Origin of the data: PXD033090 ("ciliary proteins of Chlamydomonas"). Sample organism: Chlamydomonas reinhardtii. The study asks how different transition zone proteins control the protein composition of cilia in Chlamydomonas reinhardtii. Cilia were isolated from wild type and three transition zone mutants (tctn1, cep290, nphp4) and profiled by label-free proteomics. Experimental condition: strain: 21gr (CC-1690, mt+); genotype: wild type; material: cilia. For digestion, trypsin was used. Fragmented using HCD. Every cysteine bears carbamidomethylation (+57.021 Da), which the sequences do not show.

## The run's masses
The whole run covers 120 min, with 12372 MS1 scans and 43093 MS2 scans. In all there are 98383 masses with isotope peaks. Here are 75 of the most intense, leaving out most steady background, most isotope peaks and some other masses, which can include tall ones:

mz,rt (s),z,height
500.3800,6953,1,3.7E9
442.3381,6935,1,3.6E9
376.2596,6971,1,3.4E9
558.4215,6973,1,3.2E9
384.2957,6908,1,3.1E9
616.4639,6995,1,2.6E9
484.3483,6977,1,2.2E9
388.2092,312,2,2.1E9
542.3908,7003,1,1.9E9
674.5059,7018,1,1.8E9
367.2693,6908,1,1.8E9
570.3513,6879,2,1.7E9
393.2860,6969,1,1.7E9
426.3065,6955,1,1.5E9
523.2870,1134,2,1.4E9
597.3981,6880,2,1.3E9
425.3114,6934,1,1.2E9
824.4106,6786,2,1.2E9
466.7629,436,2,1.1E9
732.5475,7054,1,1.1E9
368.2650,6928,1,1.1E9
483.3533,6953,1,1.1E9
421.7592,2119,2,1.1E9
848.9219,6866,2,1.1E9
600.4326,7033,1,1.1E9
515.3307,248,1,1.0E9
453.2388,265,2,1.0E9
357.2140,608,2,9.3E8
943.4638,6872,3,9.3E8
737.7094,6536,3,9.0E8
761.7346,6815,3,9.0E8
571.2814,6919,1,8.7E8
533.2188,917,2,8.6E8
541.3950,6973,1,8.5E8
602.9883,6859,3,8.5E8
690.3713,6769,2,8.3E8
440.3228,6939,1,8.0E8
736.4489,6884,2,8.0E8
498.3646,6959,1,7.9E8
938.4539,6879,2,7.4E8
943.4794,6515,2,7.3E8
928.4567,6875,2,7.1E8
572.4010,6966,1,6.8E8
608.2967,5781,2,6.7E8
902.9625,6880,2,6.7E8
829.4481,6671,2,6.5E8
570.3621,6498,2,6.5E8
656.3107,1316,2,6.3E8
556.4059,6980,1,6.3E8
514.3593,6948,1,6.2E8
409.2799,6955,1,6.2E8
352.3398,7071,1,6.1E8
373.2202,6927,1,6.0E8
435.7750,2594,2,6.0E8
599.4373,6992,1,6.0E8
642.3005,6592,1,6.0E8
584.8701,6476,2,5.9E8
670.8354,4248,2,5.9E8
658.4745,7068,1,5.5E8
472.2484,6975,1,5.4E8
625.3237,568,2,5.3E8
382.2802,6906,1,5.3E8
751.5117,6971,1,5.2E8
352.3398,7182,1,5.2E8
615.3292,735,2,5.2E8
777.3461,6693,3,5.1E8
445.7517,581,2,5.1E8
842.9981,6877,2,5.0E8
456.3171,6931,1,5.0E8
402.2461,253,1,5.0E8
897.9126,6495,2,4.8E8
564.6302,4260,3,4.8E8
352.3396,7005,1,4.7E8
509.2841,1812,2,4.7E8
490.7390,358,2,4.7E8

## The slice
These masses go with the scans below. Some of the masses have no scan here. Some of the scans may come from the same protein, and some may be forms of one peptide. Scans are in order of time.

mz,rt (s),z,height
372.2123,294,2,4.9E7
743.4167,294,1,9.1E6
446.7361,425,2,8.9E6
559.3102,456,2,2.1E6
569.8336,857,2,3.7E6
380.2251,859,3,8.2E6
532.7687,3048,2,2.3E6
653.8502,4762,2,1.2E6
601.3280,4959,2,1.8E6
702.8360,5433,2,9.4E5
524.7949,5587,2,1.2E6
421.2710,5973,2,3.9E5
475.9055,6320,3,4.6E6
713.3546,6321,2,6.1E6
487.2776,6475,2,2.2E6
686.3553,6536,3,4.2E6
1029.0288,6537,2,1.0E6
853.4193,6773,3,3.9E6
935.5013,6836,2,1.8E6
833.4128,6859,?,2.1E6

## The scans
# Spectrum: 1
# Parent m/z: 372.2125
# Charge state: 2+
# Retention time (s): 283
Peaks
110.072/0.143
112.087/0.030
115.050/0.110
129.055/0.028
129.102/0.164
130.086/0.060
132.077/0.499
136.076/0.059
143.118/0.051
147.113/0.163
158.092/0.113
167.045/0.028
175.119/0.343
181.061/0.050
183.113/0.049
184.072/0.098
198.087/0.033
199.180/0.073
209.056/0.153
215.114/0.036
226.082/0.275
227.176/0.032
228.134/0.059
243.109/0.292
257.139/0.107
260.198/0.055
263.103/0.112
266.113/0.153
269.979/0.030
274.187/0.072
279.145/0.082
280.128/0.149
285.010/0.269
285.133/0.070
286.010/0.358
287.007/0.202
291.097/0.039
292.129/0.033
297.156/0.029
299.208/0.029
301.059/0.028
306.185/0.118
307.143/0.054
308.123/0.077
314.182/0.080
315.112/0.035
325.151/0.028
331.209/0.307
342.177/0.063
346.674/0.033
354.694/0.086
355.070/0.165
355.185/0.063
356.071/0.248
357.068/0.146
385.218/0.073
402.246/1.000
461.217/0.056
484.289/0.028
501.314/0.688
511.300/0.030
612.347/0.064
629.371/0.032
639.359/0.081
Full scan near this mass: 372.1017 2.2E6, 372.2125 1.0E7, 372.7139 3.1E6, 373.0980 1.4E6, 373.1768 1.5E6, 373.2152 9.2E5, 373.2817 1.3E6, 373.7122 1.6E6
ID: NQVAGVR (prob. 99%)
Fragment annotation:
ion	m/z
y1+	175.12
y2+	274.19
y3+	331.21
y4+	402.25
y5+	501.31
y6+	629.37
b2+	243.11
b3+	342.18
y1-NH3+	158.09
y4-NH3+	385.22
y5-NH3+	484.29
y6-NH3+	612.35
b2-NH3+	226.08
b3-NH3+	325.15
a2+	215.11
a3+	314.18
int QV	228.13
imm R-NH3	112.09

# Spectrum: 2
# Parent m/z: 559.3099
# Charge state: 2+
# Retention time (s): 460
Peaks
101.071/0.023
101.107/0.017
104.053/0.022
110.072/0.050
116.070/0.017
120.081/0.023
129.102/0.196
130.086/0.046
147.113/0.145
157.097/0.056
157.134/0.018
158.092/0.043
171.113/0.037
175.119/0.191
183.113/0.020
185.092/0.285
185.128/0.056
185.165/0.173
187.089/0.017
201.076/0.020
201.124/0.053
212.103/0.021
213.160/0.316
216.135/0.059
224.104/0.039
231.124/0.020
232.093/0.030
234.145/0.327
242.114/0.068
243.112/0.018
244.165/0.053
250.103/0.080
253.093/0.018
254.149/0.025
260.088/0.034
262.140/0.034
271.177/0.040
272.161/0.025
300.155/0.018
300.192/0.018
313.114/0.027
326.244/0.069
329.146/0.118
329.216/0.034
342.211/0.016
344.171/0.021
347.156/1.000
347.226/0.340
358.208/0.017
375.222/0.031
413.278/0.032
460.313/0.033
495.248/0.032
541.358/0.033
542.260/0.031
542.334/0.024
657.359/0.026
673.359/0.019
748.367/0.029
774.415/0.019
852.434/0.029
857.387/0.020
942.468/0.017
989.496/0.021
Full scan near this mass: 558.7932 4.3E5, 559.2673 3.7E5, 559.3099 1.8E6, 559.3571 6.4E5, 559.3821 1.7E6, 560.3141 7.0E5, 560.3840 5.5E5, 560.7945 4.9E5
ID: KAAVVADNMAK (prob. 90%)
Fragment annotation:
ion	m/z
y1+	147.11
y7+	748.37
y10+	989.50
b3+	271.18
y1-H2O+	129.10
y1-NH3+	130.09
y2-NH3+	201.12
b2-NH3+	183.11
b3-NH3+	254.15
a1+	101.11
imm M	104.05

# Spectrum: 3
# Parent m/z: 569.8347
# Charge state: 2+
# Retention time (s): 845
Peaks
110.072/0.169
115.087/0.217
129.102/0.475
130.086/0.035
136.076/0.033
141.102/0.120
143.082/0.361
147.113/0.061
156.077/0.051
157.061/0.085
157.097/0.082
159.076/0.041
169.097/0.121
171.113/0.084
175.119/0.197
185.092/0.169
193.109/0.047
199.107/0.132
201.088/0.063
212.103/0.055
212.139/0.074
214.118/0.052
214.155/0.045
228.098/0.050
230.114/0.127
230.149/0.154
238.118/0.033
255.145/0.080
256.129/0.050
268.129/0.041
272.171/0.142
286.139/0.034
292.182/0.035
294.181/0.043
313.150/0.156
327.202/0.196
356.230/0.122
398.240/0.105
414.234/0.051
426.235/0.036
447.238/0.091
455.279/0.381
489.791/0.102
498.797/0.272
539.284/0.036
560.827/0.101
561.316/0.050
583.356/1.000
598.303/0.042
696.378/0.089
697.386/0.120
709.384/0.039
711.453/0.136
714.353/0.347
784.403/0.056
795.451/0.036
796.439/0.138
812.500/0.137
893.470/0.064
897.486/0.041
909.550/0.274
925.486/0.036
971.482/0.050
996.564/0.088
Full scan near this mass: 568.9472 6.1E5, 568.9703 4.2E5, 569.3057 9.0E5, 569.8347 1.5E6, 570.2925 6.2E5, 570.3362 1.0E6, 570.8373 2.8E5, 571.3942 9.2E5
ID: AASPTKPTLPR (prob. 99%)
Fragment annotation:
ion	m/z
y1+	175.12
y2+	272.17
y5+	583.36
y5++	292.18
y6+	711.45
y6++	356.23
y7+	812.50
y8+	909.55
y8++	455.28
y9++	498.80
b2+	143.08
b3+	230.11
y2-NH3+	255.15
y7-NH3++	398.24
y9-H2O++	489.79
b3-H2O+	212.10
b6-NH3+	539.28
a2+	115.09
parent-H2O++	560.83
parent-NH3++	561.32
int SP-CO	157.10
int AS	159.08
int PT-CO	171.11
int SP	185.09
int PT	199.11
int TK-H2O	212.14
int TK	230.15
int ASP-H2O	238.12
int ASP	256.13
int SPT-H2O	268.13
int SPT	286.14
int PTK	327.20
int SPTK	414.23

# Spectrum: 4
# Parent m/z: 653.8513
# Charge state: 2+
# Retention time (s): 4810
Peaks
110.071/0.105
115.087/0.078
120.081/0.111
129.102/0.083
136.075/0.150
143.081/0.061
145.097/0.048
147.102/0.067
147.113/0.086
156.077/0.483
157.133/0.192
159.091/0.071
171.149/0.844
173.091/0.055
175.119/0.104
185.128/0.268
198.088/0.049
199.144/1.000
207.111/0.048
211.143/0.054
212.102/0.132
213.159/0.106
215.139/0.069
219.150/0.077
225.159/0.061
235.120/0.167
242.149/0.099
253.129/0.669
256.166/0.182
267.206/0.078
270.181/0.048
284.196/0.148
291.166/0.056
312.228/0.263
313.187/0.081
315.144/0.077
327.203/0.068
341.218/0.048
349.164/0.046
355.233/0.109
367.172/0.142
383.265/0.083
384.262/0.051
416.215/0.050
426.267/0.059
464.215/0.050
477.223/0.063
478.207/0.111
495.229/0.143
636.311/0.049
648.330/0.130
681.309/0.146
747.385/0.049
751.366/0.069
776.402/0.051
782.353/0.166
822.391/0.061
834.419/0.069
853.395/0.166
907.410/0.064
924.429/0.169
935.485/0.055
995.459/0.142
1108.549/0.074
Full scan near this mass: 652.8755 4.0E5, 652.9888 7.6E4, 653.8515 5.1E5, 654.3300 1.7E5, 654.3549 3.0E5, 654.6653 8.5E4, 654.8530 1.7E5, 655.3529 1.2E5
ID: VVLAAATWQNPH (prob. 99%)
Fragment annotation:
ion	m/z
y1+	156.08
y2+	253.13
y3+	367.17
y4+	495.23
y5+	681.31
y6+	782.35
y7+	853.40
y8+	924.43
y9+	995.46
y10+	1108.55
b2+	199.14
b3+	312.23
b4+	383.27
y2-H2O+	235.12
y3-H2O+	349.16
y4-H2O+	477.22
y4-NH3+	478.21
y8-NH3+	907.41
a2+	171.15
int AA-CO	115.09
int AA	143.08
int AT-CO	145.10
int LA-CO	157.13
int AT	173.09
int LA	185.13
int NP	212.10
int VL	213.16
int LAA	256.17
int VLA	284.20
int WQ	315.14
int LAAA	327.20
int VLAA	355.23
imm H	110.07
imm W	159.09

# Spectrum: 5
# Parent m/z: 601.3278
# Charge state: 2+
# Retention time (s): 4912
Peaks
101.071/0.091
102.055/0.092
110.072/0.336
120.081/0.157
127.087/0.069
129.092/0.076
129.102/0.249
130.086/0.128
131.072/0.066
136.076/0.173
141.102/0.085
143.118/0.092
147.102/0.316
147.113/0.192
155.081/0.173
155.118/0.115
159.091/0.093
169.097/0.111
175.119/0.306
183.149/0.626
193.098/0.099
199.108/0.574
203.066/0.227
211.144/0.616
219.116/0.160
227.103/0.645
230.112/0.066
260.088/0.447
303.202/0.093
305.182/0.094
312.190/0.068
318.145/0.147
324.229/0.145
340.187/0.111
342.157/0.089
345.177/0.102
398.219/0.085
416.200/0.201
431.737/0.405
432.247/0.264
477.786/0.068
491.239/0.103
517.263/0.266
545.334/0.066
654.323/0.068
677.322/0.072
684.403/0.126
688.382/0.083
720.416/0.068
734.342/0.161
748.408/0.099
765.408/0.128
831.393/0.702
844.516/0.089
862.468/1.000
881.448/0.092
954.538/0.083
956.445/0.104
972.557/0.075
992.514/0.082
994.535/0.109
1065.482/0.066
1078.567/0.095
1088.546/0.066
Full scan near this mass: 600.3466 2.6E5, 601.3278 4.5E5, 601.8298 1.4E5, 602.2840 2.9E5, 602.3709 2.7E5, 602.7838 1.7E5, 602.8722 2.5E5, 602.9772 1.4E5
ID: LPEPGYLEGVK (prob. 99%)
Fragment annotation:
ion	m/z
y1+	147.11
y3+	303.20
y4+	432.25
y5+	545.33
y7+	765.41
y8+	862.47
y8++	431.74
b2+	211.14
b3+	340.19
y1-H2O+	129.10
y1-NH3+	130.09
b8-H2O+	881.45
a2+	183.15
a3+	312.19
int PGY	318.15
imm E	102.06
imm Y	136.08

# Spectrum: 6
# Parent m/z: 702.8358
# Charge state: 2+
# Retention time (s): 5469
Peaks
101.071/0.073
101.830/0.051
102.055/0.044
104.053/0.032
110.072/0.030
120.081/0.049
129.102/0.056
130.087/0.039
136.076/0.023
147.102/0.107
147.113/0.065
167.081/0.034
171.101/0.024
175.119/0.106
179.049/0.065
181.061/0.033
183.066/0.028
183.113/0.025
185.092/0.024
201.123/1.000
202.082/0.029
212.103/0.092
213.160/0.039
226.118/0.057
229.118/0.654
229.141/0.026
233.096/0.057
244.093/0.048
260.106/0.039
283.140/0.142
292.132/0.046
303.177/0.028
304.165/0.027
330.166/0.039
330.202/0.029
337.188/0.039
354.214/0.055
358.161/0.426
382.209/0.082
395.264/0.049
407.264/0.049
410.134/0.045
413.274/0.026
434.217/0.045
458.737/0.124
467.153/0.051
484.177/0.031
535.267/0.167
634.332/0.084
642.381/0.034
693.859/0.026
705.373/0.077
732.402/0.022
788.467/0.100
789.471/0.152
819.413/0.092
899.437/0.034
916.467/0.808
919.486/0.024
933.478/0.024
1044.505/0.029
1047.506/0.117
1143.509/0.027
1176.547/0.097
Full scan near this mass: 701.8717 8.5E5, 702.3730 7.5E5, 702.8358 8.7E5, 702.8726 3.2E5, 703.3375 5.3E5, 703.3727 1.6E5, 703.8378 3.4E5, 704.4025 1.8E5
ID: DIEMPNAVTMQR (prob. 99%)
Fragment annotation:
ion	m/z
y1+	175.12
y2+	303.18
y3+	434.22
y4+	535.27
y5+	634.33
y6+	705.37
y7+	819.41
y8+	916.47
y8++	458.74
y9+	1047.51
y10+	1176.55
b2+	229.12
b3+	358.16
y8-NH3+	899.44
a2+	201.12
a3+	330.17
int PN	212.10
int TM	233.10
int MQ	260.11
int PNA	283.14
int PNAV	382.21
imm Q	101.07
imm E	102.06
imm M	104.05

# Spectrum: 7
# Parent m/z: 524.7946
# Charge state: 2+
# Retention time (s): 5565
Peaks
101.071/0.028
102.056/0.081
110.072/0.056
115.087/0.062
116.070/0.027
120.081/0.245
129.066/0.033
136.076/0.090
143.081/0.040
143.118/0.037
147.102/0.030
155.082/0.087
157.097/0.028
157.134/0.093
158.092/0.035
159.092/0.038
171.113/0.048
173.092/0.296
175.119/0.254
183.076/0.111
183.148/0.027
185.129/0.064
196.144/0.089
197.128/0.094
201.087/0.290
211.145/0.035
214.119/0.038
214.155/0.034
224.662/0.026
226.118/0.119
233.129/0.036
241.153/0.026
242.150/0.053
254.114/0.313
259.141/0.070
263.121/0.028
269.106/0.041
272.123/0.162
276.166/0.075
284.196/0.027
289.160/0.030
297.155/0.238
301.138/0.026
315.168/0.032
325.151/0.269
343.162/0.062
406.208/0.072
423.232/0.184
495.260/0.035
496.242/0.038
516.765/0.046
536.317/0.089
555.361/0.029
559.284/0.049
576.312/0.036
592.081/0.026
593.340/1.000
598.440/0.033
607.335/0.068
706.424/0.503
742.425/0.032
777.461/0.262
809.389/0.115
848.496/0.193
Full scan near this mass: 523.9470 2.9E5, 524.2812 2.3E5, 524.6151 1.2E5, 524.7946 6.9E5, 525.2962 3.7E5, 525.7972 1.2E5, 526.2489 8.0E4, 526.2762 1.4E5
ID: EAAALGLFTR (prob. 99%)
Fragment annotation:
ion	m/z
y1+	175.12
y2+	276.17
y3+	423.23
y4+	536.32
y5+	593.34
y6+	706.42
y7+	777.46
y8+	848.50
b2+	201.09
b3+	272.12
b4+	343.16
y1-NH3+	158.09
y2-NH3+	259.14
y3-NH3+	406.21
y5-NH3+	576.31
b2-H2O+	183.08
b3-H2O+	254.11
b4-H2O+	325.15
b6-H2O+	495.26
a1+	102.06
a2+	173.09
a4+	315.17
int AA-CO	115.09
int AA	143.08
int LG-CO	143.12
int AL-CO	157.13
int LG	171.11
int AL	185.13
int AAA	214.12
int ALG	242.15
int LGL	284.20
imm F	120.08

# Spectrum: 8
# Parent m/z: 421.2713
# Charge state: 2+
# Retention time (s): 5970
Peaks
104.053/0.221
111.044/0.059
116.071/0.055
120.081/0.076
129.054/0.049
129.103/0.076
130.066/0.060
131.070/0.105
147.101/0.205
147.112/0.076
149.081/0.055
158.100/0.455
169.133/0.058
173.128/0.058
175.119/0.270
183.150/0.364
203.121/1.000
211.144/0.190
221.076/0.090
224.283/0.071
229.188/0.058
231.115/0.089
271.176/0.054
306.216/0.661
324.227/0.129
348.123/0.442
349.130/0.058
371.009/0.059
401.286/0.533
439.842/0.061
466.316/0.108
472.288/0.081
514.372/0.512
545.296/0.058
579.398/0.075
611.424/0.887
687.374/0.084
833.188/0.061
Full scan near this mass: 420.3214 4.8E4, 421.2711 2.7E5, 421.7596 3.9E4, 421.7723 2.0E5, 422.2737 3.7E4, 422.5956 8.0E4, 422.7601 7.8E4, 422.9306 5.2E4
ID: MVPLIIR (prob. 45%); or MVPLLLR (prob. 45%)
Fragment annotation (top candidate):
ion	m/z
y1+	175.12
y3+	401.29
y4+	514.37
y5+	611.42
y5++	306.22
b2+	231.12
y2-NH3+	271.18
a2+	203.12
int PL-CO	183.15
int PL	211.14
int PLI	324.23
imm M	104.05

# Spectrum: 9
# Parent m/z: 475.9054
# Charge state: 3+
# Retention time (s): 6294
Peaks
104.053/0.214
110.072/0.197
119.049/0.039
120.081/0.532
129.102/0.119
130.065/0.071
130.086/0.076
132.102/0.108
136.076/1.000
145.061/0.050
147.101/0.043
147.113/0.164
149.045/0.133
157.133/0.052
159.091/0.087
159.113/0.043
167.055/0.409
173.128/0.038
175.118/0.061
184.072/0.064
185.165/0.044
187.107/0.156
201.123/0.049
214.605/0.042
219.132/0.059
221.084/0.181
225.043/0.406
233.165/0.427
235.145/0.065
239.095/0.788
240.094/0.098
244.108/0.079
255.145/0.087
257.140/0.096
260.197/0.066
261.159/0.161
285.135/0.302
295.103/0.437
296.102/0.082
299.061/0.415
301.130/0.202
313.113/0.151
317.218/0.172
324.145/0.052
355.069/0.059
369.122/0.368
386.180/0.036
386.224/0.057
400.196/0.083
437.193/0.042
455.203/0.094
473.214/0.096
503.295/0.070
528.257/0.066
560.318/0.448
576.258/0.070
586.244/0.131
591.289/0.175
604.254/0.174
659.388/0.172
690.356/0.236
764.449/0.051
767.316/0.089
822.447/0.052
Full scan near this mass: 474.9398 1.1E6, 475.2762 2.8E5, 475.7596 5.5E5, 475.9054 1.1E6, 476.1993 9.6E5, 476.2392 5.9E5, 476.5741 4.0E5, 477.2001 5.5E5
ID: HFTSMYVGWGIK (prob. 99%)
Fragment annotation:
ion	m/z
y1+	147.11
y2+	260.20
y3+	317.22
y3++	159.11
y4+	503.30
y5+	560.32
y6+	659.39
y7+	822.45
b2+	285.14
b3+	386.18
b4+	473.21
b5+	604.25
b6+	767.32
y1-H2O+	129.10
y1-NH3+	130.09
b4-H2O+	455.20
b5-H2O+	586.24
a2+	257.14
a5+	576.26
int GW	244.11
int GWG	301.13
int VGWG	400.20
imm M	104.05
imm H	110.07
imm F	120.08
imm Y	136.08
imm W	159.09

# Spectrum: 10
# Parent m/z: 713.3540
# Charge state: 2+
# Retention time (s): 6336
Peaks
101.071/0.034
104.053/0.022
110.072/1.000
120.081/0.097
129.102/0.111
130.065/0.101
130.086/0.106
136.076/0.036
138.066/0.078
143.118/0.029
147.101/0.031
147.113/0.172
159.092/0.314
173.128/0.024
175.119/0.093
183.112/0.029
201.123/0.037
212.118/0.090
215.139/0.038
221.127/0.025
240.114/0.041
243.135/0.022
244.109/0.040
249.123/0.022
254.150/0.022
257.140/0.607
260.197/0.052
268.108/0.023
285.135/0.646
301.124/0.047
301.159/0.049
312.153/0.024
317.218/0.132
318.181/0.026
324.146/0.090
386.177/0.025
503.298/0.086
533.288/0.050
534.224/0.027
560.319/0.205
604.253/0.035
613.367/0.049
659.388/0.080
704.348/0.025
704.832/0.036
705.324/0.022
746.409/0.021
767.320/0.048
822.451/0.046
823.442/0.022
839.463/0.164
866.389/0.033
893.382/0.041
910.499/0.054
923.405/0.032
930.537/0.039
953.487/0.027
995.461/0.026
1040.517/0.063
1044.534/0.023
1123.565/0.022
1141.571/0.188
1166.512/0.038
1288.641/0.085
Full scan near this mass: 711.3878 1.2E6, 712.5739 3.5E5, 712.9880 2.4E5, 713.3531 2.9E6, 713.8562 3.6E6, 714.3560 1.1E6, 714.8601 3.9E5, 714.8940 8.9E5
Same neutral mass as scan 9, in a different charge state. Recurring here: scan 9's b6+, y1+, y2+, y3+, y4+, y5+, y6+ and y7+.
ID: HFTSMYVGWGIK (prob. 99%)
Fragment annotation:
ion	m/z
y1+	147.11
y2+	260.20
y3+	317.22
y4+	503.30
y5+	560.32
y6+	659.39
y7+	822.45
y8+	953.49
y9+	1040.52
y10+	1141.57
y11+	1288.64
b2+	285.14
b5+	604.25
b6+	767.32
b7+	866.39
b8+	923.41
b10+	1166.51
y1-H2O+	129.10
y1-NH3+	130.09
y10-H2O+	1123.57
a2+	257.14
parent-H2O++	704.35
int FT-CO	221.13
int GW	244.11
int FT	249.12
imm M	104.05
imm H	110.07
imm F	120.08
imm Y	136.08
imm W	159.09

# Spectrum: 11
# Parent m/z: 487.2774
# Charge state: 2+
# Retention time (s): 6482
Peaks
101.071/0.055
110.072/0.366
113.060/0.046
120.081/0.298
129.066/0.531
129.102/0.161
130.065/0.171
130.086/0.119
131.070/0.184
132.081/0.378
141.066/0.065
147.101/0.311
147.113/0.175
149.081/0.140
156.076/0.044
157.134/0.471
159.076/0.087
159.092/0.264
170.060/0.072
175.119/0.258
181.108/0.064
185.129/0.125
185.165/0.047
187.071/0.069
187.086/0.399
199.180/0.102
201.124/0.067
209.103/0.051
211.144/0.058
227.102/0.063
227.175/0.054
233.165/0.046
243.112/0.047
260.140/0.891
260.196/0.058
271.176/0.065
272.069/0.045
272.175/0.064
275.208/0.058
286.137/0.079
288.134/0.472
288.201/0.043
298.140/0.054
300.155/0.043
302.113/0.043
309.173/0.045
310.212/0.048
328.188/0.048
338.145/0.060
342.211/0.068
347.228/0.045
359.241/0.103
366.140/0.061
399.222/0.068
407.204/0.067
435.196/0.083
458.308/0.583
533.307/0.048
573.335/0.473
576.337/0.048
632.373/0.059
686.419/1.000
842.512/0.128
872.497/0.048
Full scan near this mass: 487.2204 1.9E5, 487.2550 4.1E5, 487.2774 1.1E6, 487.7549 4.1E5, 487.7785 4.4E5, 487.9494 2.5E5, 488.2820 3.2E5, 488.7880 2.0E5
ID: TWLDVAIR (prob. 99%)
Fragment annotation:
ion	m/z
y1+	175.12
y2+	288.20
y3+	359.24
y4+	458.31
y5+	573.34
y6+	686.42
y7+	872.50
b2+	288.13
y2-NH3+	271.18
y3-NH3+	342.21
a2+	260.14
int DVA	286.14
int LDV	328.19
int LDVA	399.22
imm W	159.09
Probably co-isolated: ALPEAHPLVWSLK (3+, m/z 487.61): y1+ 147.11, b2+ 185.13, y2+ 260.20, y3+ 347.23, y4+ 533.31, y5+ 632.37, y7+ 842.51

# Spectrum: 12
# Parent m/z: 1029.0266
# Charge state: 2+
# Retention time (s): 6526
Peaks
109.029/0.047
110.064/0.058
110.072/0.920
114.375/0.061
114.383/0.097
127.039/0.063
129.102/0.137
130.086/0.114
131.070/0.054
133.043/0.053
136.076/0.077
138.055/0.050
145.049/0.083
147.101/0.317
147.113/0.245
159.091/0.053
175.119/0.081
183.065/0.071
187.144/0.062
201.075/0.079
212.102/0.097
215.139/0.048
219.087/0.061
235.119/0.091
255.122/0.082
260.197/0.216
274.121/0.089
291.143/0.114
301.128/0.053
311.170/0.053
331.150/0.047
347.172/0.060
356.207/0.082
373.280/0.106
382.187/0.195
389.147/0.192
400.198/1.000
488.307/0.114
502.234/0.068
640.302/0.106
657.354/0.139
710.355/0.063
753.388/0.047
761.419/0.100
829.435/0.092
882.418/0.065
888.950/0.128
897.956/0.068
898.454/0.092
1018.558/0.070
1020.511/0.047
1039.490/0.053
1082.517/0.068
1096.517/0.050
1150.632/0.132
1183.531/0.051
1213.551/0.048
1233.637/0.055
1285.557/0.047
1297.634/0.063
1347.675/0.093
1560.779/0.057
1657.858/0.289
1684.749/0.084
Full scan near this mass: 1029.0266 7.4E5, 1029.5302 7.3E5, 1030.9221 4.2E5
ID: VYHPNVNSQGSICLDILK (prob. 99%)
Fragment annotation:
ion	m/z
y1+	147.11
y2+	260.20
y3+	373.28
y4+	488.31
y6+	761.42
y9+	1018.56
y11+	1233.64
y12+	1347.68
y14+	1560.78
y15+	1657.86
y15++	829.44
y16++	897.96
b3+	400.20
b6+	710.36
b9+	1039.49
b10+	1096.52
b11+	1183.53
b15+	1684.75
y1-H2O+	129.10
y1-NH3+	130.09
y16-H2O++	888.95
b3-H2O+	382.19
b12-NH3++	640.30
parent-NH3++	1020.51
int PN	212.10
int HP	235.12
int IC	274.12
int YH	301.13
int PNV	311.17
int CLD	389.15
int ICLD	502.23
imm H	110.07
imm C(cam)	133.04
imm Y	136.08
y16++ M+1	898.45

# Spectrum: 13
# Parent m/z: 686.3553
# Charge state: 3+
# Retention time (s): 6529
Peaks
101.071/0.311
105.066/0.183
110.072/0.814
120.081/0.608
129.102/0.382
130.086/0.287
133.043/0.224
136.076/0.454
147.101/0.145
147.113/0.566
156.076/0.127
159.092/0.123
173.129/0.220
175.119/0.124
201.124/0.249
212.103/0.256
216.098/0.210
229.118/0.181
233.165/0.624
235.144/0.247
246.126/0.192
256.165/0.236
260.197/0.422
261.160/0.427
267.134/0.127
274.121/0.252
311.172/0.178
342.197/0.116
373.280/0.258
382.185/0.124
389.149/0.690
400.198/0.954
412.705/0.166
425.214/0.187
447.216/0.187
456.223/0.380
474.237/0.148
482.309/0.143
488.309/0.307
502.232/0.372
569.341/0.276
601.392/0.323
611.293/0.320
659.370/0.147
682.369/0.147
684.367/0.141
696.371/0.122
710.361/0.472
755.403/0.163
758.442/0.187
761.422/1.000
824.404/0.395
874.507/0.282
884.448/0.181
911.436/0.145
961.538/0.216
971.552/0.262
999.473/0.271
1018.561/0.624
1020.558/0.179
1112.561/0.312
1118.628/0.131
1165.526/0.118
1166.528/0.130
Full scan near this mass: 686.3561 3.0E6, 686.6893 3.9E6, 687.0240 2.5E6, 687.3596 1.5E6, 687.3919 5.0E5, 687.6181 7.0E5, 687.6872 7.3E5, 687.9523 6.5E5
Same neutral mass as scan 12, at another charge and at about the same time. Shared peaks include scan 12's b3+, b6+, y1+, y2+, y3+, y4+, y6+ and y9+.
ID: VYHPNVNSQGSICLDILK (prob. 99%)
Fragment annotation:
ion	m/z
y1+	147.11
y2+	260.20
y3+	373.28
y4+	488.31
y5+	601.39
y6+	761.42
y7+	874.51
y8+	961.54
y9+	1018.56
b3+	400.20
b5+	611.29
b6+	710.36
b7+	824.40
b7++	412.71
b8+	911.44
b8++	456.22
y1-H2O+	129.10
y1-NH3+	130.09
b3-H2O+	382.19
b8-H2O++	447.22
b11-NH3+	1166.53
a2+	235.14
a6+	682.37
int SI-CO	173.13
int SI	201.12
int PN	212.10
int SQ	216.10
int LD	229.12
int IC-CO	246.13
int IC	274.12
int PNV	311.17
int CLD	389.15
int PNVN	425.21
int SICL	474.24
int ICLD	502.23
imm Q	101.07
imm H	110.07
imm C(cam)	133.04
imm Y	136.08
Probably co-isolated: LFLDEADSPPLR (2+, m/z 686.86): y1+ 175.12, b2+ 261.16, y4+ 482.31, y5+ 569.34, y6+ 684.37, y7+ 755.40, y8+ 884.45, y9+ 999.47, y10+ 1112.56

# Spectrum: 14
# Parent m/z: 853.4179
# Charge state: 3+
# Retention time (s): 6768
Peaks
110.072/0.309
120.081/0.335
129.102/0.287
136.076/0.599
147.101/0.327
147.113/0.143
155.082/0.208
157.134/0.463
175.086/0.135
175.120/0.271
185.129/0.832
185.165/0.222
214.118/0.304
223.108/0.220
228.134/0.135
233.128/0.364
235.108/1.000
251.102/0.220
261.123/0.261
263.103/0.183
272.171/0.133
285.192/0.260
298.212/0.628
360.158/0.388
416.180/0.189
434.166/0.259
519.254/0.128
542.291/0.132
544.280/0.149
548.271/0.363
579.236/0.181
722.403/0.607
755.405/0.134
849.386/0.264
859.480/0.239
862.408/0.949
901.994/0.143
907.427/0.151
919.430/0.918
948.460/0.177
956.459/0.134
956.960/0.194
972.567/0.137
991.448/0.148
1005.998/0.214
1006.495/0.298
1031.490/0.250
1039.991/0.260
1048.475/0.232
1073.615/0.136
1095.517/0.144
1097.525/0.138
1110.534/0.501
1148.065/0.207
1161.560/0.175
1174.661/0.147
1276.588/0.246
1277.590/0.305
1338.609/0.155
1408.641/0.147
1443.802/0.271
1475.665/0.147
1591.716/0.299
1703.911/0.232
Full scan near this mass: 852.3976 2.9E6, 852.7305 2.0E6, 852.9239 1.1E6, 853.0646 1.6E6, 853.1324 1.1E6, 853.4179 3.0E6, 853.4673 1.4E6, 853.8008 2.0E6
ID: DFGGGIVVISHHNEFVSALCNER at M+1 (prob. 90%)
Fragment annotation:
ion	m/z
y1+	175.12
y7+	849.39
y8+	948.46
y9+	1095.52
y9++	548.27
y11+	1338.61
y12+	1475.67
y16++	956.46
y17++	1006.00
y21++	1148.07
b2+	263.10
b5+	434.17
a2+	235.11
int GGI	228.13
imm H	110.07
imm F	120.08
y16++ M+1	956.96
y17++ M+1	1006.50

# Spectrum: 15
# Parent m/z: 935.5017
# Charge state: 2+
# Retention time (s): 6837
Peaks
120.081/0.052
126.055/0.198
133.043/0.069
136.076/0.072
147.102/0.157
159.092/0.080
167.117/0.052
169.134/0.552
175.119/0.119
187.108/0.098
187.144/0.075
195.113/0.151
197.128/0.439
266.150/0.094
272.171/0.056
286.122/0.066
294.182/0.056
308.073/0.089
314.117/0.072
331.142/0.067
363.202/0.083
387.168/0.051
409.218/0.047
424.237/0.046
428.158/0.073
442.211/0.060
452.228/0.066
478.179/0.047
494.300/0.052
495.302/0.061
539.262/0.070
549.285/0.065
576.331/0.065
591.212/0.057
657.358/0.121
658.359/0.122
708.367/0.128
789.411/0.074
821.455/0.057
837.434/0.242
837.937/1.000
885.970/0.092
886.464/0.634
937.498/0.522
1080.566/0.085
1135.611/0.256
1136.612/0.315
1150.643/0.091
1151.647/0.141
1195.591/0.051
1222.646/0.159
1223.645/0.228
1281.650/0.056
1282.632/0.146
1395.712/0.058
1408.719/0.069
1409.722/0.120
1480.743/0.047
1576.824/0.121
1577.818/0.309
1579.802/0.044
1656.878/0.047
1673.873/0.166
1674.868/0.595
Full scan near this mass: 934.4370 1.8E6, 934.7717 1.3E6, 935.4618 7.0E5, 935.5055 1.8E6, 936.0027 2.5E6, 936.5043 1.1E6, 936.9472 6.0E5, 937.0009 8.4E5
ID: VPPPAWSPVFASASVTTR (prob. 90%)
Fragment annotation:
ion	m/z
y1+	175.12
y11+	1135.61
y12+	1222.65
y13+	1408.72
y15+	1576.82
y16+	1673.87
y16++	837.43
y17++	885.97
b2+	197.13
b3+	294.18
a2+	169.13
int PPA	266.15
int PPPA	363.20
int PAWS	442.21
int PPAW	452.23
int PPAWS	539.26
int PPPAW	549.29
imm F	120.08
imm W	159.09
y11+ M+1	1136.61
y12+ M+1	1223.65

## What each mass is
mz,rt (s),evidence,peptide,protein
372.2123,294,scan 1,NQVAGVR,RSP6
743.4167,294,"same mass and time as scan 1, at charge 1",NQVAGVR,RSP6
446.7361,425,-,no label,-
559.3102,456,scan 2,KAAVVADNMAK,Elongation factor 3 (A8ISZ1)
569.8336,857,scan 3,AASPTKPTLPR,Uncharacterized protein (A0A2K3CZD8)
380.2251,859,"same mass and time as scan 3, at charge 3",AASPTKPTLPR,Uncharacterized protein (A0A2K3CZD8)
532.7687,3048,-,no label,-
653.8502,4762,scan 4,VVLAAATWQNPH,Elongation factor 3 (A8ISZ1)
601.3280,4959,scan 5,LPEPGYLEGVK,Elongation factor 3 (A8ISZ1)
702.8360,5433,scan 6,DIEMPNAVTMQR,Uncharacterized protein (A0A2K3CZD8)
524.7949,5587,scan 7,EAAALGLFTR,Elongation factor 3 (A8ISZ1)
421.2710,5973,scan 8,MVPLIIR (I or L uncertain),Elongation factor 3 (A8ISZ1)
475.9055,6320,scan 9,HFTSMYVGWGIK,RSP6
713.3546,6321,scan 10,HFTSMYVGWGIK,RSP6
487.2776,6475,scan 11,TWLDVAIR,Uncharacterized protein (A8IYA1)
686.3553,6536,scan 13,VYHPNVNSQGSICLDILK,UBC core domain-containing protein (A8JBJ3)
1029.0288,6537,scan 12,VYHPNVNSQGSICLDILK,UBC core domain-containing protein (A8JBJ3)
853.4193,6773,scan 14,DFGGGIVVISHHNEFVSALCNER at M+1,Elongation factor 3 (A8ISZ1)
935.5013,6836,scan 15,VPPPAWSPVFASASVTTR,RSP6
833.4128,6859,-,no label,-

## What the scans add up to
- Scans 1, 9, 10 and 15: 3 peptides of Flagellar radial spoke protein 6 (RSP6, Q01657). These scans cover residues 360-384 and 399-410 of its 459 residues.
- Scans 2, 4, 5, 7, 8 and 14: 6 peptides of Elongation factor 3 (CHLRE_04g222700v5, A8ISZ1). These scans cover residues 221-227, 277-287, 671-681, 872-881, 918-929 and 954-976 of its 1053 residues.
- Scans 3 and 6: 2 peptides of Uncharacterized protein (CHLRE_13g567363v5, A0A2K3CZD8). These scans cover residues 41-63 of its 490 residues.